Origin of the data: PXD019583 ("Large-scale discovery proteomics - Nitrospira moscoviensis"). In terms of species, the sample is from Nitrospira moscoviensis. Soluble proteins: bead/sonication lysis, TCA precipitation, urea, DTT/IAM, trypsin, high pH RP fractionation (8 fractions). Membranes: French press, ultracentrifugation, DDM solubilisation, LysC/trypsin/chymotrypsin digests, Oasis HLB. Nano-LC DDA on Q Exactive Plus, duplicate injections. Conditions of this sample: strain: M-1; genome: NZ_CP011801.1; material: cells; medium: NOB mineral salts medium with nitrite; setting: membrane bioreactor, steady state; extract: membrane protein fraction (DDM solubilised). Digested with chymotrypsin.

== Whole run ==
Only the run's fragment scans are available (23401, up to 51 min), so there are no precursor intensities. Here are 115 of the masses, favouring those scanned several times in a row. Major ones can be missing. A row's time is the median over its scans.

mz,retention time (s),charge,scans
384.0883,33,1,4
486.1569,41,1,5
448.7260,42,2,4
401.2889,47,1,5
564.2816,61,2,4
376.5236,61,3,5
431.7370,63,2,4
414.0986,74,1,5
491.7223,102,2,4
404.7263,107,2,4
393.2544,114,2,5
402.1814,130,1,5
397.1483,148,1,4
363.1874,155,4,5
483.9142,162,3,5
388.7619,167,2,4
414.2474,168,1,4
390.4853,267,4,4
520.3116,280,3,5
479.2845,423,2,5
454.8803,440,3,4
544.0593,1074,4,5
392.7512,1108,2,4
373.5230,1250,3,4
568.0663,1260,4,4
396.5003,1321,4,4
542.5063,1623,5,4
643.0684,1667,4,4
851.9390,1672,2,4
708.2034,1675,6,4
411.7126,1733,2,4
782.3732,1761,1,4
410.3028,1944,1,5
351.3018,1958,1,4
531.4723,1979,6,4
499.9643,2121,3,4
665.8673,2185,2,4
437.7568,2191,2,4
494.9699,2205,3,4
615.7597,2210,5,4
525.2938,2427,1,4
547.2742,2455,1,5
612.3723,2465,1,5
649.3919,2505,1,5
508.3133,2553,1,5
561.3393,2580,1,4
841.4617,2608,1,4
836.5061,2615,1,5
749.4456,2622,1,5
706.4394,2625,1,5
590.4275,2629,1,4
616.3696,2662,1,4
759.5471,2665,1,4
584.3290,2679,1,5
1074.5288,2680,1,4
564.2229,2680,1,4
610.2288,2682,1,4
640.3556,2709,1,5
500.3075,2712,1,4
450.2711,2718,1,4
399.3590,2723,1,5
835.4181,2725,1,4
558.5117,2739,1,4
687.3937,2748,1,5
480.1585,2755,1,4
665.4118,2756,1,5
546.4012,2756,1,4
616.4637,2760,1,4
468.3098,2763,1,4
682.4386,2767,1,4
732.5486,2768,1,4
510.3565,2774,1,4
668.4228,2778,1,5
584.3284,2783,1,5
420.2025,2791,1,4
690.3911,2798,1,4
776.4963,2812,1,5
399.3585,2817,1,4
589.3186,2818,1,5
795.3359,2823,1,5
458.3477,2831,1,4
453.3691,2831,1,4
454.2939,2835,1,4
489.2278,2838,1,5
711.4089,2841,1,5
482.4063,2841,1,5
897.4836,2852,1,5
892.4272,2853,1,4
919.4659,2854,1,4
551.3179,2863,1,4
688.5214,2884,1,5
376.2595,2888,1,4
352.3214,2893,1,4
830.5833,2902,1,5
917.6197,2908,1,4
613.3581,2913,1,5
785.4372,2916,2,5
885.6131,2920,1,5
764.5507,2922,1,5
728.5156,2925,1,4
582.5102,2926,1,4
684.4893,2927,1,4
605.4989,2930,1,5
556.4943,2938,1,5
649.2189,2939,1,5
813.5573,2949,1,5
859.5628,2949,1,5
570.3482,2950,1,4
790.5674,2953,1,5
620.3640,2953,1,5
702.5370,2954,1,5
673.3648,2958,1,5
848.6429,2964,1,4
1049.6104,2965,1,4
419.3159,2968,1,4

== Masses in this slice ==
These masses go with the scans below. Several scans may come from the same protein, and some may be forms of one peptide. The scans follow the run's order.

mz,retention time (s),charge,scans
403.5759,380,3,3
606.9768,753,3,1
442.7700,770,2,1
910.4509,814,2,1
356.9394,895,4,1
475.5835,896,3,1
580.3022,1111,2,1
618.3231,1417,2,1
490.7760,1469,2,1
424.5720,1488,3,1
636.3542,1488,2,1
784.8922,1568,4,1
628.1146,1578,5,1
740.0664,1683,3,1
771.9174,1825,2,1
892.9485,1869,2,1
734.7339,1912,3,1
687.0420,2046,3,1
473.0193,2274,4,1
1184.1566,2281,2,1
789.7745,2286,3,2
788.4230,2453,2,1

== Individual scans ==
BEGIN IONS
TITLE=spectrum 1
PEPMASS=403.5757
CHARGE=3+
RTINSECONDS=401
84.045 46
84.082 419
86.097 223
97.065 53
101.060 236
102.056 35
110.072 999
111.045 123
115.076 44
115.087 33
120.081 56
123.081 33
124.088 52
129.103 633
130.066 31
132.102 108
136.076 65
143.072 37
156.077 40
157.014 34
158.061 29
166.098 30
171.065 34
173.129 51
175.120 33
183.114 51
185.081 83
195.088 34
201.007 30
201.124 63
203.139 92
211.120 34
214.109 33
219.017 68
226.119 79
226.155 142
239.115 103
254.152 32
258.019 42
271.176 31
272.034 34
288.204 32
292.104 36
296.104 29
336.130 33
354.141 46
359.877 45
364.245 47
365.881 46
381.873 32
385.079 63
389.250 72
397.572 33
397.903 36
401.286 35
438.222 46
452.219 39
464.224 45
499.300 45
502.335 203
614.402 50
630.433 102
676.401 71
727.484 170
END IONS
Peak identities: 132.102: y1; 288.204: y2; 401.286: y3; 502.335: y4; 630.433: y5; 727.484: y6; 364.245: y6 2+; 239.115: b2; 354.141: b3; 271.176: y2-NH3; 336.130: b3-H2O; 464.224: b4-H2O; 211.120: a2; 397.572: precursor-H2O 3+; 397.903: precursor-NH3 3+; 84.082: Imm-K-NH3; 86.097: Imm-L/I; 110.072: Imm-H
Interpretation: HTDKPKTIRL, probability 99%

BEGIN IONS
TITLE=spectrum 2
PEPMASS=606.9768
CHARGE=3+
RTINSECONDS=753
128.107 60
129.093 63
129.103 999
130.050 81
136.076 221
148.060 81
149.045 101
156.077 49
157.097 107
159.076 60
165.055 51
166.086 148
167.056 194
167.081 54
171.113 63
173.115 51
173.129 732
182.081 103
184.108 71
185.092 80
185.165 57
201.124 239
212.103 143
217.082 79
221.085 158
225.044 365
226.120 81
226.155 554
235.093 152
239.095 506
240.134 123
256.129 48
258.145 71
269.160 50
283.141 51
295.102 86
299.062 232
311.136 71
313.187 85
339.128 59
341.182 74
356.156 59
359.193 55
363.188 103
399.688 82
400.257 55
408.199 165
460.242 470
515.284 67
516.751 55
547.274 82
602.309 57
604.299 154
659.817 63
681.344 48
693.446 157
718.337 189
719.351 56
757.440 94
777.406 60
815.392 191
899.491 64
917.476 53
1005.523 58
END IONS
Peak identities: 148.060: y1; 235.093: y2; 363.188: y3; 460.242: y4; 547.274: y5; 604.299: y6; 718.337: y7; 815.392: y8; 408.199: y8 2+; 201.124: b2; 258.145: b3; 359.193: b4; 130.050: y1-H2O; 217.082: y2-H2O; 399.688: y8-NH3 2+; 240.134: b3-H2O; 341.182: b4-H2O; 899.491: b9-H2O; 173.129: a2; 313.187: internal-SPK; 356.156: internal-SPNG; 400.257: internal-LGTK
Interpretation: SLGTKIDTTSPNGSPKSE, probability 99%

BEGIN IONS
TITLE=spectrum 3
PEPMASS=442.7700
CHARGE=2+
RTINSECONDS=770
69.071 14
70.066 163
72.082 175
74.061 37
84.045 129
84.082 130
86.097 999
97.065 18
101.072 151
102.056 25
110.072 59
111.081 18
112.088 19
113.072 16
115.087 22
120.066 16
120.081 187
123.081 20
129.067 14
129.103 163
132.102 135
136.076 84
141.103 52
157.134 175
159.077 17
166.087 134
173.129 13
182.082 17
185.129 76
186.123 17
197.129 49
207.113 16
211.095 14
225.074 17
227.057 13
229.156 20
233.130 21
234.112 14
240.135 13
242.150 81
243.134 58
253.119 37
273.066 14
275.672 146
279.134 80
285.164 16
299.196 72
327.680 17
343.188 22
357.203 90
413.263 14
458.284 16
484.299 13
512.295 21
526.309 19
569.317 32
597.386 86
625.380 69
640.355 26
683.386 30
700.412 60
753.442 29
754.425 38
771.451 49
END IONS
Peak identities: 132.102: y1; 700.412: y6; 771.451: y7; 185.129: b2; 625.380: b6; 753.442: b7; 242.150: y2-H2O; 243.134: y2-NH3; 683.386: y6-NH3; 754.425: y7-NH3; 157.134: a2; 597.386: a6; 84.045: Imm-Q-NH3; 86.097: Imm-L/I; 101.072: Imm-Q; 112.088: Imm-R-NH3
Interpretation: LARNLGQI, probability 45% / LAQRGVQL, probability 30% / something unlisted, probability 25%
Different peptides fit this precursor.

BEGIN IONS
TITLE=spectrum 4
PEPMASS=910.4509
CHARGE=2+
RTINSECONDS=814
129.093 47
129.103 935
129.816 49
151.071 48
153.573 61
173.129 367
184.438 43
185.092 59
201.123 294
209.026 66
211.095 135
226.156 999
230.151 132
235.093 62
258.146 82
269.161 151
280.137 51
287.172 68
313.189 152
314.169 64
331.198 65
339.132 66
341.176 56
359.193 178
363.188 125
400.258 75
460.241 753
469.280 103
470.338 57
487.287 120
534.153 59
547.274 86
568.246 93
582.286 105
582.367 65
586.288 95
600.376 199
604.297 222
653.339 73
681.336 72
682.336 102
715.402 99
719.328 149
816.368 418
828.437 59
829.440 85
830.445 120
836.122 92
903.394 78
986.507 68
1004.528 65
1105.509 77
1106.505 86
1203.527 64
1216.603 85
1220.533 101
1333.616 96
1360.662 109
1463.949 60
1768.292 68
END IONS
Against scan 2, the neutral mass is about 0.98 Da heavier. The peaks in common include scan 2's b2, b3, b4, y2, y3, y4, y5 and y6. Shifted by that mass: that scan's y7 to 719.328, y8 to 816.368.
Peak identities: 235.093: y2; 363.188: y3; 460.241: y4; 547.274: y5; 604.297: y6; 719.328: y7; 816.368: y8; 903.394: y9; 1105.509: y11; 1220.533: y12; 1333.616: y13; 201.123: b2; 258.146: b3; 359.193: b4; 487.287: b5; 600.376: b6; 715.402: b7; 1004.528: b10; 1216.603: b12; 1360.662: b14; 586.288: y6-H2O; 469.280: b5-H2O; 582.367: b6-H2O; 986.507: b10-H2O; 173.129: a2; 230.151: a3; 331.198: a4; 185.092: internal-SP; 226.156: internal-PK; 269.161: internal-GTK-H2O; 287.172: internal-GTK; 313.189: internal-SPK; 400.258: internal-LGTK; 582.286: internal-PN[Deamidated]GSPK; 1106.505: y11 M+1
Interpretation: SLGTKIDTTSPN[Deamidated]GSPKSE, probability 99%

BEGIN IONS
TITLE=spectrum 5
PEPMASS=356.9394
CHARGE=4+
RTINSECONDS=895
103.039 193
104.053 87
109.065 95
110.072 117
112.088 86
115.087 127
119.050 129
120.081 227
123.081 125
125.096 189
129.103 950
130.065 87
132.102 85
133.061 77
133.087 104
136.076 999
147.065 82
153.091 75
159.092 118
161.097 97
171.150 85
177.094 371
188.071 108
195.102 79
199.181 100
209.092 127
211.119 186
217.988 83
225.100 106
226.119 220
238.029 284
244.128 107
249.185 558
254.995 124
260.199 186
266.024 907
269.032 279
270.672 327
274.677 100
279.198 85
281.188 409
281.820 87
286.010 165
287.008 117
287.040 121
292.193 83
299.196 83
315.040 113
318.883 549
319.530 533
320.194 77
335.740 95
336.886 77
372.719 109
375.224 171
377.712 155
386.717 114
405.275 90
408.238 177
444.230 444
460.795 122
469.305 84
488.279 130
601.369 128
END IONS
Peak identities: 132.102: y1; 260.199: y2; 375.224: y3; 270.672: b5 2+; 386.717: b7 2+; 444.230: b8 2+; 211.119: b2-NH3; 377.712: b7-H2O 2+; 104.053: Imm-M; 112.088: Imm-R-NH3; 136.076: Imm-Y
Interpretation: ARVGRMTDYDKL, probability 99%

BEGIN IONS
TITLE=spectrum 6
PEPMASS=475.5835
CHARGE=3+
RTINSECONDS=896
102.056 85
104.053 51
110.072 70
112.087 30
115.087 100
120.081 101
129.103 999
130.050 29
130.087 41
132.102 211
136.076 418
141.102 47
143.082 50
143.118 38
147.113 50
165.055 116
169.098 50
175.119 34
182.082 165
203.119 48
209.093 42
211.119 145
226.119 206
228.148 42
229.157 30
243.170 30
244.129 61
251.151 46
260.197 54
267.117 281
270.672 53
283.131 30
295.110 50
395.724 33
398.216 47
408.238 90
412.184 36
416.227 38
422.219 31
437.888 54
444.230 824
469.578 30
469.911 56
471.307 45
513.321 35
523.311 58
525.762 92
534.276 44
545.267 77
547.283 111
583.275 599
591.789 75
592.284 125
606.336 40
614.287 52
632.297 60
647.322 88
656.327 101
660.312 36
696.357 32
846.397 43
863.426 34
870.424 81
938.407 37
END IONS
The same neutral mass as scan 5, in a different charge state and at about the same time. Recurring here: scan 5's b5 2+, b8 2+, y1 and y2.
Peak identities: 132.102: y1; 260.197: y2; 228.148: b2; 270.672: b5 2+; 444.230: b8 2+; 525.762: b9 2+; 583.275: b10 2+; 647.322: b11 2+; 243.170: y2-NH3; 211.119: b2-NH3; 523.311: b5-NH3; 870.424: b8-NH3; 469.578: precursor-H2O 3+; 469.911: precursor-NH3 3+; 244.129: internal-DK; 104.053: Imm-M; 112.087: Imm-R-NH3; 136.076: Imm-Y
Interpretation: ARVGRMTDYDKL, probability 99%

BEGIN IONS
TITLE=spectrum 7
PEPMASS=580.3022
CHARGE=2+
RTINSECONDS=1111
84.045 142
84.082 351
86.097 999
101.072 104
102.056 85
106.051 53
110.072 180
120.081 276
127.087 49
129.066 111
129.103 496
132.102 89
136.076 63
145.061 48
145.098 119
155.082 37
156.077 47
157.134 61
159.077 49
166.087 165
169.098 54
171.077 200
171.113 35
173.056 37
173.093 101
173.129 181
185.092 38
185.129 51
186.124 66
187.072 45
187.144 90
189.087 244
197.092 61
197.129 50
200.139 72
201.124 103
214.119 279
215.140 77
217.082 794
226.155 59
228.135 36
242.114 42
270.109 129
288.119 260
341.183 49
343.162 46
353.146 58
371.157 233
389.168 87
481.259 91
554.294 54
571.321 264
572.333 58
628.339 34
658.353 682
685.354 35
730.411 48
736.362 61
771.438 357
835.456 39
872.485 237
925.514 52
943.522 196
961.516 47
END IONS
Peak identities: 132.102: y1; 571.321: y5; 658.353: y6; 771.438: y7; 872.485: y8; 943.522: y9; 217.082: b2; 288.119: b3; 389.168: b4; 185.129: y2-H2O; 554.294: y5-NH3; 925.514: y9-H2O; 270.109: b3-H2O; 371.157: b4-H2O; 189.087: a2; 145.098: internal-AT-CO; 155.082: internal-AT-H2O; 159.077: internal-DA-CO; 173.093: internal-AT; 173.129: internal-IS-CO; 185.092: internal-SP; 187.072: internal-DA; 187.144: internal-TI-CO; 197.129: internal-TI-H2O; 201.124: internal-IS; 215.140: internal-TI; 86.097: Imm-L/I
Interpretation: TDATISPRDAL, probability 99%

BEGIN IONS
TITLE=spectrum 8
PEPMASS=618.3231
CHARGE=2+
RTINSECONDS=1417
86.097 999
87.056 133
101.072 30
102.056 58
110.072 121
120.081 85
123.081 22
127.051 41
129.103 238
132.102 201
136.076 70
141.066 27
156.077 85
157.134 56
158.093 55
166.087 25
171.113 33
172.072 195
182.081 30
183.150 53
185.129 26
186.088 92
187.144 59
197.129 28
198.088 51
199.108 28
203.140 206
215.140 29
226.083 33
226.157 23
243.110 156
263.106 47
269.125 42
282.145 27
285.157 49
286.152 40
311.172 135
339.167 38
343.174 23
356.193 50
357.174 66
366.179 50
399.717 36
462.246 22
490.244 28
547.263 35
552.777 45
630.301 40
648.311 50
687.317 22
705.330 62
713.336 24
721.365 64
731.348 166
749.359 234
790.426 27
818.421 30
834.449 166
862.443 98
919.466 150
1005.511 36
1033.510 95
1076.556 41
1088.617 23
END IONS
Peak identities: 132.102: y1; 203.140: y2; 286.152: b2; 343.174: b3; 490.244: b4; 547.263: b5; 648.311: b6; 749.359: b7; 862.443: b8; 919.466: b9; 1033.510: b10; 552.777: b11 2+; 185.129: y2-H2O; 356.193: y4-H2O; 357.174: y4-NH3; 269.125: b2-NH3; 630.301: b6-H2O; 731.348: b7-H2O; 366.179: b7-H2O 2+; 102.056: a1; 462.246: a4; 721.365: a7; 834.449: a8; 1005.511: a10; 158.093: internal-NA-CO; 171.113: internal-IG; 172.072: internal-GN; 186.088: internal-NA; 187.144: internal-TI-CO; 197.129: internal-TI-H2O; 215.140: internal-TI; 243.110: internal-GNA; 285.157: internal-IGN; 86.097: Imm-L/I; 87.056: Imm-N; 120.081: Imm-F
Interpretation: ERGFGTTIGNAL, probability 99%

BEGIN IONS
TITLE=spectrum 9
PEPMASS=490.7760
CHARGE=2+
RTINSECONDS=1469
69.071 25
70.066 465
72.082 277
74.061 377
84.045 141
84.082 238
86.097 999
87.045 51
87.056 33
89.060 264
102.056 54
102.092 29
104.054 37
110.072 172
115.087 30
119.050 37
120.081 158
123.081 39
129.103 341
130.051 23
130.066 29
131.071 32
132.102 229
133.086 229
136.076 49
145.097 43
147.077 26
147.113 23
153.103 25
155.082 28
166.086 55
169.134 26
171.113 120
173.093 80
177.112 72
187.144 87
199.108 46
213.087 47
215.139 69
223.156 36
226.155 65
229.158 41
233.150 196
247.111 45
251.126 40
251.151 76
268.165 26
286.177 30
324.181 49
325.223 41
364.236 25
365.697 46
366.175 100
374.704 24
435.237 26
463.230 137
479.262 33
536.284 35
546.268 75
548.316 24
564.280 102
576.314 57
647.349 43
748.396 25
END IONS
Peak identities: 132.102: y1; 233.150: y2; 199.108: b2; 564.280: b5; 748.396: b7; 374.704: b7 2+; 215.139: y2-H2O; 286.177: y3-H2O; 546.268: b5-H2O; 365.697: b7-H2O 2+; 74.061: a1; 171.113: a2; 536.284: a5; 145.097: internal-AT-CO; 155.082: internal-AT-H2O; 173.093: internal-AT; 213.087: internal-PD; 223.156: internal-LH-CO; 251.151: internal-LH; 364.236: internal-LHI; 366.175: internal-DLH; 463.230: internal-PDLH; 479.262: internal-DLHI; 576.314: internal-PDLHI; 647.349: internal-PDLHIA; 70.066: Imm-P; 86.097: Imm-L/I; 110.072: Imm-H
Interpretation: TPDLHIATL, probability 95%

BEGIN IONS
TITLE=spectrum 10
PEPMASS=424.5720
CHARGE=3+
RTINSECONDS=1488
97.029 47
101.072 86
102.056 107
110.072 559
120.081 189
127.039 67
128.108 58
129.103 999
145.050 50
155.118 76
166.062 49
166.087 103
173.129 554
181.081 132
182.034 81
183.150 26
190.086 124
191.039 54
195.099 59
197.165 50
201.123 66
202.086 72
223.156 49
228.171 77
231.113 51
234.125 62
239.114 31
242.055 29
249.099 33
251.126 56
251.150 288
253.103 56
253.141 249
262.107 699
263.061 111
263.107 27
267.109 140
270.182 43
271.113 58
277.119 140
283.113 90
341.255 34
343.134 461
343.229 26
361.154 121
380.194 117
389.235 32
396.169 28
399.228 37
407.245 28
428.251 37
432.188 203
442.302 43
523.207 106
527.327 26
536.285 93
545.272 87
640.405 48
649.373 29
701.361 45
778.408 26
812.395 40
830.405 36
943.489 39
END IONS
Peak identities: 166.087: y1; 432.188: y3; 545.272: y4; 701.361: y6; 830.405: y7; 943.489: y8; 201.123: b2; 442.302: b4; 277.119: y2-H2O; 812.395: y7-H2O; 173.129: a2; 270.182: internal-GVL; 341.255: internal-VKI; 380.194: internal-LHE; 428.251: internal-KIEG; 102.056: Imm-E; 110.072: Imm-H; 120.081: Imm-F
Interpretation: TVKIEGVLHEF, probability 99%

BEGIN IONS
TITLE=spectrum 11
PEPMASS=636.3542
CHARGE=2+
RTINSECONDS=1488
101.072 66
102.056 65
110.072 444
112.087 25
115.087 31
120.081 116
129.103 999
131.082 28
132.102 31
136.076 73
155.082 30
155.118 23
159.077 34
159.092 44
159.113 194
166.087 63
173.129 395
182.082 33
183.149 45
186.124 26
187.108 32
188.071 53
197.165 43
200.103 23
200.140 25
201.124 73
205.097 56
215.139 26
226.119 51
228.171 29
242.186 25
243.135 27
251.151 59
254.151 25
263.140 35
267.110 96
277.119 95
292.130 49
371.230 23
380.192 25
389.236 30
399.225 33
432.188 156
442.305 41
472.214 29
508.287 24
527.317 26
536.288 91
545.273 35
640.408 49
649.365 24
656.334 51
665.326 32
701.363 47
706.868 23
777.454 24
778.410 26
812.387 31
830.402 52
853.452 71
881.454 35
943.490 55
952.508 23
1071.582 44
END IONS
Same neutral mass as scan 10, in a different charge state and at about the same time. Shared peaks include scan 10's b2, b4, y1, y3, y4, y6, y7 and y8.
Peak identities: 166.087: y1; 432.188: y3; 545.273: y4; 701.363: y6; 830.402: y7; 943.490: y8; 1071.582: y9; 201.124: b2; 442.305: b4; 277.119: y2-H2O; 173.129: a2; 371.230: internal-KIE; 380.192: internal-LHE; 399.225: internal-IEGV; 102.056: Imm-E; 110.072: Imm-H; 120.081: Imm-F
Interpretation: TVKIEGVLHEF, probability 99%

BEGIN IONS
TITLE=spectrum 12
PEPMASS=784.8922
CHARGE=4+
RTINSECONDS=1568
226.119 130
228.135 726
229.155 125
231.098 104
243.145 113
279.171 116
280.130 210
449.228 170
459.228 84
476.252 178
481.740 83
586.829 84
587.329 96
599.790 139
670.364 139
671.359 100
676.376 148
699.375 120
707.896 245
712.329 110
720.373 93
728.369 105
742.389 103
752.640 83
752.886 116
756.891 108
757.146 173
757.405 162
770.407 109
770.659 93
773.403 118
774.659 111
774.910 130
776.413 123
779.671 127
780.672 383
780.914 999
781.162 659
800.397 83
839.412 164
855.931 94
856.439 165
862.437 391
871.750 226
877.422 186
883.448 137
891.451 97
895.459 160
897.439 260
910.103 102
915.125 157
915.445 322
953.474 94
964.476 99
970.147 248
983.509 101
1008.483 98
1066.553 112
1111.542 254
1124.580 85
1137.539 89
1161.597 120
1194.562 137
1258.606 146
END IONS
Peak identities: 279.171: y2; 855.931: y14 2+; 891.451: y15 2+; 970.147: y25 3+; 228.135: b2; 1124.580: b10; 1194.562: b21 2+; 915.125: b24 3+; 856.439: y14 2+ M+1
Interpretation: INPEERAEGKTEAGFEESQREINKNLF selected as M+1, probability 90%

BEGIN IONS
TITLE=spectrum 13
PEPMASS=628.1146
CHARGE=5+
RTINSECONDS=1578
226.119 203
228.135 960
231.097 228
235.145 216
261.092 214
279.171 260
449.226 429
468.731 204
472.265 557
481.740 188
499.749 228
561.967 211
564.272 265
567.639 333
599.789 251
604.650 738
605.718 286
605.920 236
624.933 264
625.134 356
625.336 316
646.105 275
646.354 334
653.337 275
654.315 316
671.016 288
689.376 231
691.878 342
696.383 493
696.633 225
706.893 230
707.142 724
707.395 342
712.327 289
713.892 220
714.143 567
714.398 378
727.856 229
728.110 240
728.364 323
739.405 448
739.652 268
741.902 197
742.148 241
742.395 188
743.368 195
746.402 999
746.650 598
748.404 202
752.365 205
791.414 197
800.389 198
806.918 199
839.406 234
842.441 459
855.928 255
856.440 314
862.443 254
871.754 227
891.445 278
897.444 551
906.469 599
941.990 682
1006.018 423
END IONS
Peak identities: 279.171: y2; 855.928: y14 2+; 891.445: y15 2+; 228.135: b2
Interpretation: INPEERAEGKTEAGFEESQREINKNLF selected as M+1, probability 60% / something unlisted, probability 40%

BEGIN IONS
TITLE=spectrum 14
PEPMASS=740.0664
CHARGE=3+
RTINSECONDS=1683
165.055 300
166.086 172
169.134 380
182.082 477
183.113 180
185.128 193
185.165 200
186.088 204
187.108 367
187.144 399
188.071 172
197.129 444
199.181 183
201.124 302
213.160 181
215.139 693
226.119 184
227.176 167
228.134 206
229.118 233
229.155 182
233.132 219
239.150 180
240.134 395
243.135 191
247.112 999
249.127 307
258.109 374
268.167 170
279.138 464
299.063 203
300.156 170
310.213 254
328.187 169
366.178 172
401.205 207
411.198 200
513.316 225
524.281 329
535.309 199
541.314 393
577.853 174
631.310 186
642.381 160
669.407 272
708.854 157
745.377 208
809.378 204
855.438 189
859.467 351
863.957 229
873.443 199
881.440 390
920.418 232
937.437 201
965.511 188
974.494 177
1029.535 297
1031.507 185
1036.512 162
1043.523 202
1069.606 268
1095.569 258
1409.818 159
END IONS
Peak identities: 279.138: y2; 809.378: y7; 937.437: y8; 1036.512: y9; 541.314: b5; 669.407: b6; 1069.606: b10; 535.309: b10 2+; 1409.818: b13; 215.139: y2-CH4SO; 401.205: y4-CH4SO; 745.377: y7-CH4SO; 873.443: y8-CH4SO; 920.418: y8-NH3; 226.119: b2-NH3; 411.198: b4-NH3; 524.281: b5-NH3; 513.316: a5
Interpretation: KNANIKTIADLVQKSEGEM[Oxidation]L, probability 90%

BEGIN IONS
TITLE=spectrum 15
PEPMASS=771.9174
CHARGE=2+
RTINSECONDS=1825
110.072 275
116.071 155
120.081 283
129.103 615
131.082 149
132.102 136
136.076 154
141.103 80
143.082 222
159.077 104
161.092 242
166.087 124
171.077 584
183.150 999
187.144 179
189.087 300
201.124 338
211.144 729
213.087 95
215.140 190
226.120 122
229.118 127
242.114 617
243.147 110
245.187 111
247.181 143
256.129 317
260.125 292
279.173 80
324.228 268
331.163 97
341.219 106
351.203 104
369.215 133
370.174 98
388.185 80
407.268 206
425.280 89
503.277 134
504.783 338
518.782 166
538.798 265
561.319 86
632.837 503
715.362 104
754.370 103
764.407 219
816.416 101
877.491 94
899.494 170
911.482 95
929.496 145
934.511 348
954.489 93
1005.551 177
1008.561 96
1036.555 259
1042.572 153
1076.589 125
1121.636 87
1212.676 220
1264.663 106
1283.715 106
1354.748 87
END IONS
Peak identities: 166.087: y1; 279.173: y2; 1042.572: y8; 1212.676: y10; 1283.715: y11; 1354.748: y12; 189.087: b2; 260.125: b3; 331.163: b4; 388.185: b5; 899.494: b9; 1036.555: b10; 518.782: b10 2+; 1264.663: b12; 632.837: b12 2+; 911.482: y7-H2O; 171.077: b2-H2O; 242.114: b3-H2O; 370.174: b5-H2O; 161.092: a2; 1008.561: a10; 110.072: Imm-H; 120.081: Imm-F
Interpretation: STAAGILREHIDIF, probability 99%

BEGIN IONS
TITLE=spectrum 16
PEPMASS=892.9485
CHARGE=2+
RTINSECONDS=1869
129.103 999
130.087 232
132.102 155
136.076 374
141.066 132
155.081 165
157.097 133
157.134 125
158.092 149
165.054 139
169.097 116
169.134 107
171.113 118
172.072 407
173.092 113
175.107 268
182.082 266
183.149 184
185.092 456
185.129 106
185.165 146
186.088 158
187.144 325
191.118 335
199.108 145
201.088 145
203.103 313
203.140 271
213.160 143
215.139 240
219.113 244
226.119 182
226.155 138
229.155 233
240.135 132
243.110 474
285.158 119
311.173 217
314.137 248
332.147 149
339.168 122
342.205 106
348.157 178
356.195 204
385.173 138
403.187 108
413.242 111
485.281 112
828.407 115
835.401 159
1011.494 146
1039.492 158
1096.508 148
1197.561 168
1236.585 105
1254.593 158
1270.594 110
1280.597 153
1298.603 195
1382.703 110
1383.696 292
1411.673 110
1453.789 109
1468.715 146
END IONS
Compared with scan 8, the neutral mass is about 549.25 Da heavier. The peaks in common include scan 8's y1 and y2. Moved by the same mass: that scan's b2 to 835.401 (b7 here), b4 to 1039.492 (b9 here), b5 to 1096.508 (b10 here), b6 to 1197.561 (b11 here), b7 to 1298.603 (b12 here).
Peak identities: 132.102: y1; 203.140: y2; 1382.703: y13; 203.103: b2; 332.147: b3; 403.187: b4; 835.401: b7; 1039.492: b9; 1096.508: b10; 1197.561: b11; 1298.603: b12; 1411.673: b13; 1468.715: b14; 185.129: y2-H2O; 356.195: y4-H2O; 185.092: b2-H2O; 314.137: b3-H2O; 385.173: b4-H2O; 1280.597: b12-H2O; 175.107: a2; 1011.494: a9; 1383.696: a13; 243.110: internal-GNA; 285.158: internal-IGN; 348.157: internal-EAF
Interpretation: TTEAFERGFGTTIGNAL, probability 99%

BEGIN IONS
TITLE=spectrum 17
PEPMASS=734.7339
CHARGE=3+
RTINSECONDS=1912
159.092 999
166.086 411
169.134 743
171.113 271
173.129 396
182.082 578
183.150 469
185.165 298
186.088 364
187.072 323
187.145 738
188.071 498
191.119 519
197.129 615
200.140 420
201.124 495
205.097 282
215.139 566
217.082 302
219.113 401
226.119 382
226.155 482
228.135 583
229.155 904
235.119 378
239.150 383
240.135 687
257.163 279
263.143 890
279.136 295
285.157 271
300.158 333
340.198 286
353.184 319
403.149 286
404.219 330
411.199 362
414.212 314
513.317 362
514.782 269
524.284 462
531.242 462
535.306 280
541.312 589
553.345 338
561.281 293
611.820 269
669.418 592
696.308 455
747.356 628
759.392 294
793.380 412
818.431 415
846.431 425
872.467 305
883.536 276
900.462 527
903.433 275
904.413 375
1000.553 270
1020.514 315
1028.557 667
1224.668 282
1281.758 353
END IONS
Relative to scan 14, the neutral mass is about 16.00 Da lighter. Shared peaks include that scan's b5 and b10 2+. Shifted by that mass: that scan's y2 to 263.143, y7 to 793.380, y9 to 1020.514.
Peak identities: 263.143: y2; 793.380: y7; 1020.514: y9; 541.312: b5; 883.536: b8; 535.306: b10 2+; 1281.758: b12; 903.433: y8-H2O; 904.413: y8-NH3; 226.119: b2-NH3; 411.199: b4-NH3; 524.284: b5-NH3; 513.317: a5; 300.158: internal-IAD; 403.149: internal-SEGE
Interpretation: KNANIKTIADLVQKSEGEML, probability 90%

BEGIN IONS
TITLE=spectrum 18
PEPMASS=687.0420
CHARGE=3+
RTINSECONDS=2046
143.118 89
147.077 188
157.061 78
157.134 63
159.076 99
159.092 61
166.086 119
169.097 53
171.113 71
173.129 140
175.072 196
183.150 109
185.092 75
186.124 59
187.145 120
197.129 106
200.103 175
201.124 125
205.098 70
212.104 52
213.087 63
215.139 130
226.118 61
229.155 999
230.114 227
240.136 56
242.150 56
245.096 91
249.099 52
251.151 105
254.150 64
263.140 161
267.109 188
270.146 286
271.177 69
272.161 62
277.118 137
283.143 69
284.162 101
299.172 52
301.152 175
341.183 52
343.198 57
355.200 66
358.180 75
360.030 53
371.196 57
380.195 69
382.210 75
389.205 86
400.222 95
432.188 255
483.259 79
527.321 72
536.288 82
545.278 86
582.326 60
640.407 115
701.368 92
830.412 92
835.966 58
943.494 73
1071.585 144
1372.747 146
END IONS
Compared with scan 10, the neutral mass is about 787.41 Da heavier. Shared peaks include that scan's y1, y3, y4, y6, y7 and y8.
Peak identities: 166.086: y1; 432.188: y3; 545.278: y4; 701.368: y6; 830.412: y7; 943.494: y8; 1071.585: y9; 536.288: y9 2+; 1372.747: y12; 835.966: y16 2+; 175.072: b2; 389.205: b4; 277.118: y2-H2O; 157.061: b2-H2O; 270.146: b3-H2O; 371.196: b4-H2O; 147.077: a2; 200.103: internal-GAA; 212.104: internal-TGA-H2O; 230.114: internal-TGA; 242.150: internal-AAV; 254.150: internal-LTG-H2O; 272.161: internal-LTG; 299.172: internal-GAAV; 301.152: internal-TGAA; 343.198: internal-LTGA; 380.195: internal-LHE
Interpretation: SSLTGAAVTTVKIEGVLHEF, probability 99%

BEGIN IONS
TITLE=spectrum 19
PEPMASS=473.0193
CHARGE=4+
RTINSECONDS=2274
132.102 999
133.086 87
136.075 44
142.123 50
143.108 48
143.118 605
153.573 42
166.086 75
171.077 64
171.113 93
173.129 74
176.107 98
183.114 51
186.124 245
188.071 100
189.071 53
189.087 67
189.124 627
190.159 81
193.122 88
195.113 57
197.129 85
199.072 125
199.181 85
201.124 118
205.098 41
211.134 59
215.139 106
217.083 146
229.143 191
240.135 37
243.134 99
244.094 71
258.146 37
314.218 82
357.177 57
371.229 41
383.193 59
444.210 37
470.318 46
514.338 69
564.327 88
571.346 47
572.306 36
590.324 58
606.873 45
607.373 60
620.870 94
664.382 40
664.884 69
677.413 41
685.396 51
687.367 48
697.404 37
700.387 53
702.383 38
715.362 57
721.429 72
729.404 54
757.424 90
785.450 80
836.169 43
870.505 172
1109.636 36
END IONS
Peak identities: 132.102: y1; 189.124: y2; 186.124: b2; 314.218: b3; 514.338: b5; 757.424: b7; 870.505: b8; 564.327: b10 2+; 620.870: b11 2+; 677.413: b12 2+; 785.450: b14 2+; 171.113: y2-H2O; 1109.636: b10-H2O; 357.177: internal-LNE; 371.229: internal-EIK; 444.210: internal-SLNE
Interpretation: GKKSLNEIKEILSEMGL, probability 99%

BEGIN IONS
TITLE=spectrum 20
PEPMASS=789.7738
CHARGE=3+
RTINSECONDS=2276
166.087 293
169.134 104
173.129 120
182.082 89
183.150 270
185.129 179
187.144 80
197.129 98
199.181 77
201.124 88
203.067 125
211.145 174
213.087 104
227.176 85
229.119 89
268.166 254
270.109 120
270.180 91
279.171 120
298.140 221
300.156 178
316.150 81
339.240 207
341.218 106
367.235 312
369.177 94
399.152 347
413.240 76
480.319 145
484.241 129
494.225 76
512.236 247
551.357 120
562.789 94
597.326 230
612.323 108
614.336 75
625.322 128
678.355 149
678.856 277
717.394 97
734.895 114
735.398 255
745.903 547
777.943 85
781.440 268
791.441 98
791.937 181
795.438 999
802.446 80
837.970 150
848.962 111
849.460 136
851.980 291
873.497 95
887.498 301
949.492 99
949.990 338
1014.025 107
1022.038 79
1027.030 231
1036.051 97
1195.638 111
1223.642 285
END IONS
Peak identities: 166.087: y1; 279.171: y2; 197.129: b2; 268.166: b3; 1223.642: b11; 612.323: b11 2+; 717.394: b13 2+; 745.903: b14 2+; 851.980: b16 2+; 887.498: b17 2+; 169.134: a2; 1195.638: a11; 270.180: internal-IGV; 298.140: internal-PAE; 300.156: internal-EGL; 316.150: internal-IDS; 341.218: internal-GVIA; 367.235: internal-PIGV; 413.240: internal-IAID; 480.319: internal-PIGVI; 551.357: internal-PIGVIA
Interpretation: VPAERNKEEGLPIGVIAIDSIF, probability 90%

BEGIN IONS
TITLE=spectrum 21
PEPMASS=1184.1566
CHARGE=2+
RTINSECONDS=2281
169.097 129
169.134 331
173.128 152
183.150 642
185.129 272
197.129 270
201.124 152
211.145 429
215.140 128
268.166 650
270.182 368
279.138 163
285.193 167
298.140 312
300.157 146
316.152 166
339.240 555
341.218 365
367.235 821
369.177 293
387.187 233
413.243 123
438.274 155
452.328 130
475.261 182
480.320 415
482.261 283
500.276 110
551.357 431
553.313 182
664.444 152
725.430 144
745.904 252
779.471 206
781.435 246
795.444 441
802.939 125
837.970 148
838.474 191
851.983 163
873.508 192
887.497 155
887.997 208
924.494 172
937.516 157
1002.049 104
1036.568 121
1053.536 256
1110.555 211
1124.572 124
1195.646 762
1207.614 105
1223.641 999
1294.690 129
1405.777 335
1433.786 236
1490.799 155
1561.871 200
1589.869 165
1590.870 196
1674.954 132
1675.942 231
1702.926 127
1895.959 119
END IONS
Same neutral mass as scan 20, in a different charge state and at about the same time. Shared peaks include that scan's b2, b3, b11, b14 2+, b16 2+ and b17 2+.
Peak identities: 197.129: b2; 268.166: b3; 553.313: b5; 795.444: b7; 924.494: b8; 1053.536: b9; 1110.555: b10; 1223.641: b11; 1433.786: b13; 1490.799: b14; 745.904: b14 2+; 1589.869: b15; 851.983: b16 2+; 887.497: b17 2+; 169.134: a2; 1195.646: a11; 1405.777: a13; 1561.871: a15; 270.182: internal-IGV; 298.140: internal-PAE; 300.157: internal-EGL; 316.152: internal-IDS; 341.218: internal-GVIA; 367.235: internal-PIGV; 369.177: internal-KEE-H2O; 387.187: internal-KEE; 413.243: internal-IAID; 480.320: internal-PIGVI; 551.357: internal-PIGVIA; 887.997: b17 2+ M+1; 1590.870: b15 M+1
Interpretation: VPAERNKEEGLPIGVIAIDSIF, probability 99%

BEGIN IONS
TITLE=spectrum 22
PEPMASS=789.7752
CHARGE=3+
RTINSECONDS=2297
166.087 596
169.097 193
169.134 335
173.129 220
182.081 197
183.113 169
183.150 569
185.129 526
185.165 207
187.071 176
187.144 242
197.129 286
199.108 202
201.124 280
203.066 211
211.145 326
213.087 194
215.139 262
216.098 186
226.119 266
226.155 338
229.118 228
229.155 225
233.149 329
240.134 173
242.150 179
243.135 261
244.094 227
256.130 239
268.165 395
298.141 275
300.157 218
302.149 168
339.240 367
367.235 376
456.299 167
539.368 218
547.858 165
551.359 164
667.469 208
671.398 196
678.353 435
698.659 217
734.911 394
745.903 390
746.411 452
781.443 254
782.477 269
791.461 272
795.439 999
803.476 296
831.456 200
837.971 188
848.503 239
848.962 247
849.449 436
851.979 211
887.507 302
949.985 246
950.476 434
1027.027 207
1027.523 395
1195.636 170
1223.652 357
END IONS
The same precursor as scan 20 and at about the same time. Shared peaks include scan 20's b2, b3, b11, b14 2+, b16 2+, b17 2+ and y1.
Peak identities: 166.087: y1; 197.129: b2; 268.165: b3; 795.439: b7; 1223.652: b11; 745.903: b14 2+; 851.979: b16 2+; 887.507: b17 2+; 169.134: a2; 298.141: internal-PAE; 300.157: internal-EGL; 367.235: internal-PIGV; 551.359: internal-PIGVIA; 746.411: b14 2+ M+1
Interpretation: VPAERNKEEGLPIGVIAIDSIF, probability 90%

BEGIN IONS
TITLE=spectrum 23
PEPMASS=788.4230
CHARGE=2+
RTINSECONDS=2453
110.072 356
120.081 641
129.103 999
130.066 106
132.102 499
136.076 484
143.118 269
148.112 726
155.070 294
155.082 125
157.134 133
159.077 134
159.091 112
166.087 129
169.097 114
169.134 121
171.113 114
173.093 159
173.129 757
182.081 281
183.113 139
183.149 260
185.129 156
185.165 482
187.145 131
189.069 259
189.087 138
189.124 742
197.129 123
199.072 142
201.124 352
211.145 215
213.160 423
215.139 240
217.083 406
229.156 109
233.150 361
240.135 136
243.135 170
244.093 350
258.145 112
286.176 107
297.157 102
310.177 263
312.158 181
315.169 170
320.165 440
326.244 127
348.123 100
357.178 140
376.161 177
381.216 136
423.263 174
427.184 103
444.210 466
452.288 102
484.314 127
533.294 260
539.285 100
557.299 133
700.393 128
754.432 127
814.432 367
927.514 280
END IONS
Against scan 19, this peptide measures about 313.22 Da lighter. The peaks in common include scan 19's y1 and y2. Shifted by that mass: scan 19's b5 to 201.124 (b2 here), b7 to 444.210 (b4 here), b8 to 557.299 (b5 here).
Peak identities: 132.102: y1; 189.124: y2; 320.165: y3; 201.124: b2; 315.169: b3; 444.210: b4; 557.299: b5; 814.432: b7; 927.514: b8; 171.113: y2-H2O; 183.113: b2-H2O; 297.157: b3-H2O; 427.184: b4-NH3; 539.285: b5-H2O; 173.129: a2; 348.123: internal-SEM; 357.178: internal-LNE; 484.314: internal-IKEI
Interpretation: SLNEIKEILSEMGL, probability 99%

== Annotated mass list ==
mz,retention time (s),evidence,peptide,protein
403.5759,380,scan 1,HTDKPKTIRL,rpoA
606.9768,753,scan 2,SLGTKIDTTSPNGSPKSE,rpoA
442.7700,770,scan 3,LARNLGQI (only a guess),-
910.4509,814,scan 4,SLGTKIDTTSPN[Deamidated]GSPKSE,rpoA
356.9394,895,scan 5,ARVGRMTDYDKL,rpoA
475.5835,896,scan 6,ARVGRMTDYDKL,rpoA
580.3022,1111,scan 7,TDATISPRDAL,rpoA
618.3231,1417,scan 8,ERGFGTTIGNAL,rpoA
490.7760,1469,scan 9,TPDLHIATL,rpoA
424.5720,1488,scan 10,TVKIEGVLHEF,rpoA
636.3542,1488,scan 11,TVKIEGVLHEF,rpoA
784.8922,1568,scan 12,INPEERAEGKTEAGFEESQREINKNLF selected as M+1,rpoA
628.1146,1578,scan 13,INPEERAEGKTEAGFEESQREINKNLF selected as M+1 (uncertain),"rpoA, if the peptide is right"
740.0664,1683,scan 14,KNANIKTIADLVQKSEGEM[Oxidation]L,rpoA
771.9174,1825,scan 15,STAAGILREHIDIF,rpoA
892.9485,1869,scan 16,TTEAFERGFGTTIGNAL,rpoA
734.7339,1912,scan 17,KNANIKTIADLVQKSEGEML,rpoA
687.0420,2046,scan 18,SSLTGAAVTTVKIEGVLHEF,rpoA
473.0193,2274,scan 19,GKKSLNEIKEILSEMGL,rpoA
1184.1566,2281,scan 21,VPAERNKEEGLPIGVIAIDSIF,rpoA
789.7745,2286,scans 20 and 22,VPAERNKEEGLPIGVIAIDSIF,rpoA
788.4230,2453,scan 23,SLNEIKEILSEMGL,rpoA

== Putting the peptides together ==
- Scans 1, 2, 4, 5, 6, 7, 8, 9, 10, 11, 12, 14, 15, 16, 17, 18, 19, 20, 21, 22 and 23: 15 peptides of DNA-directed RNA polymerase subunit alpha (rpoA, A0A0K2G9L2). These scans cover residues 29-45, 51-70, 95-104, 127-135, 154-175, 188-199, 205-256, 273-292 and 298-332 of its 332 residues. Scan 13 may belong here too.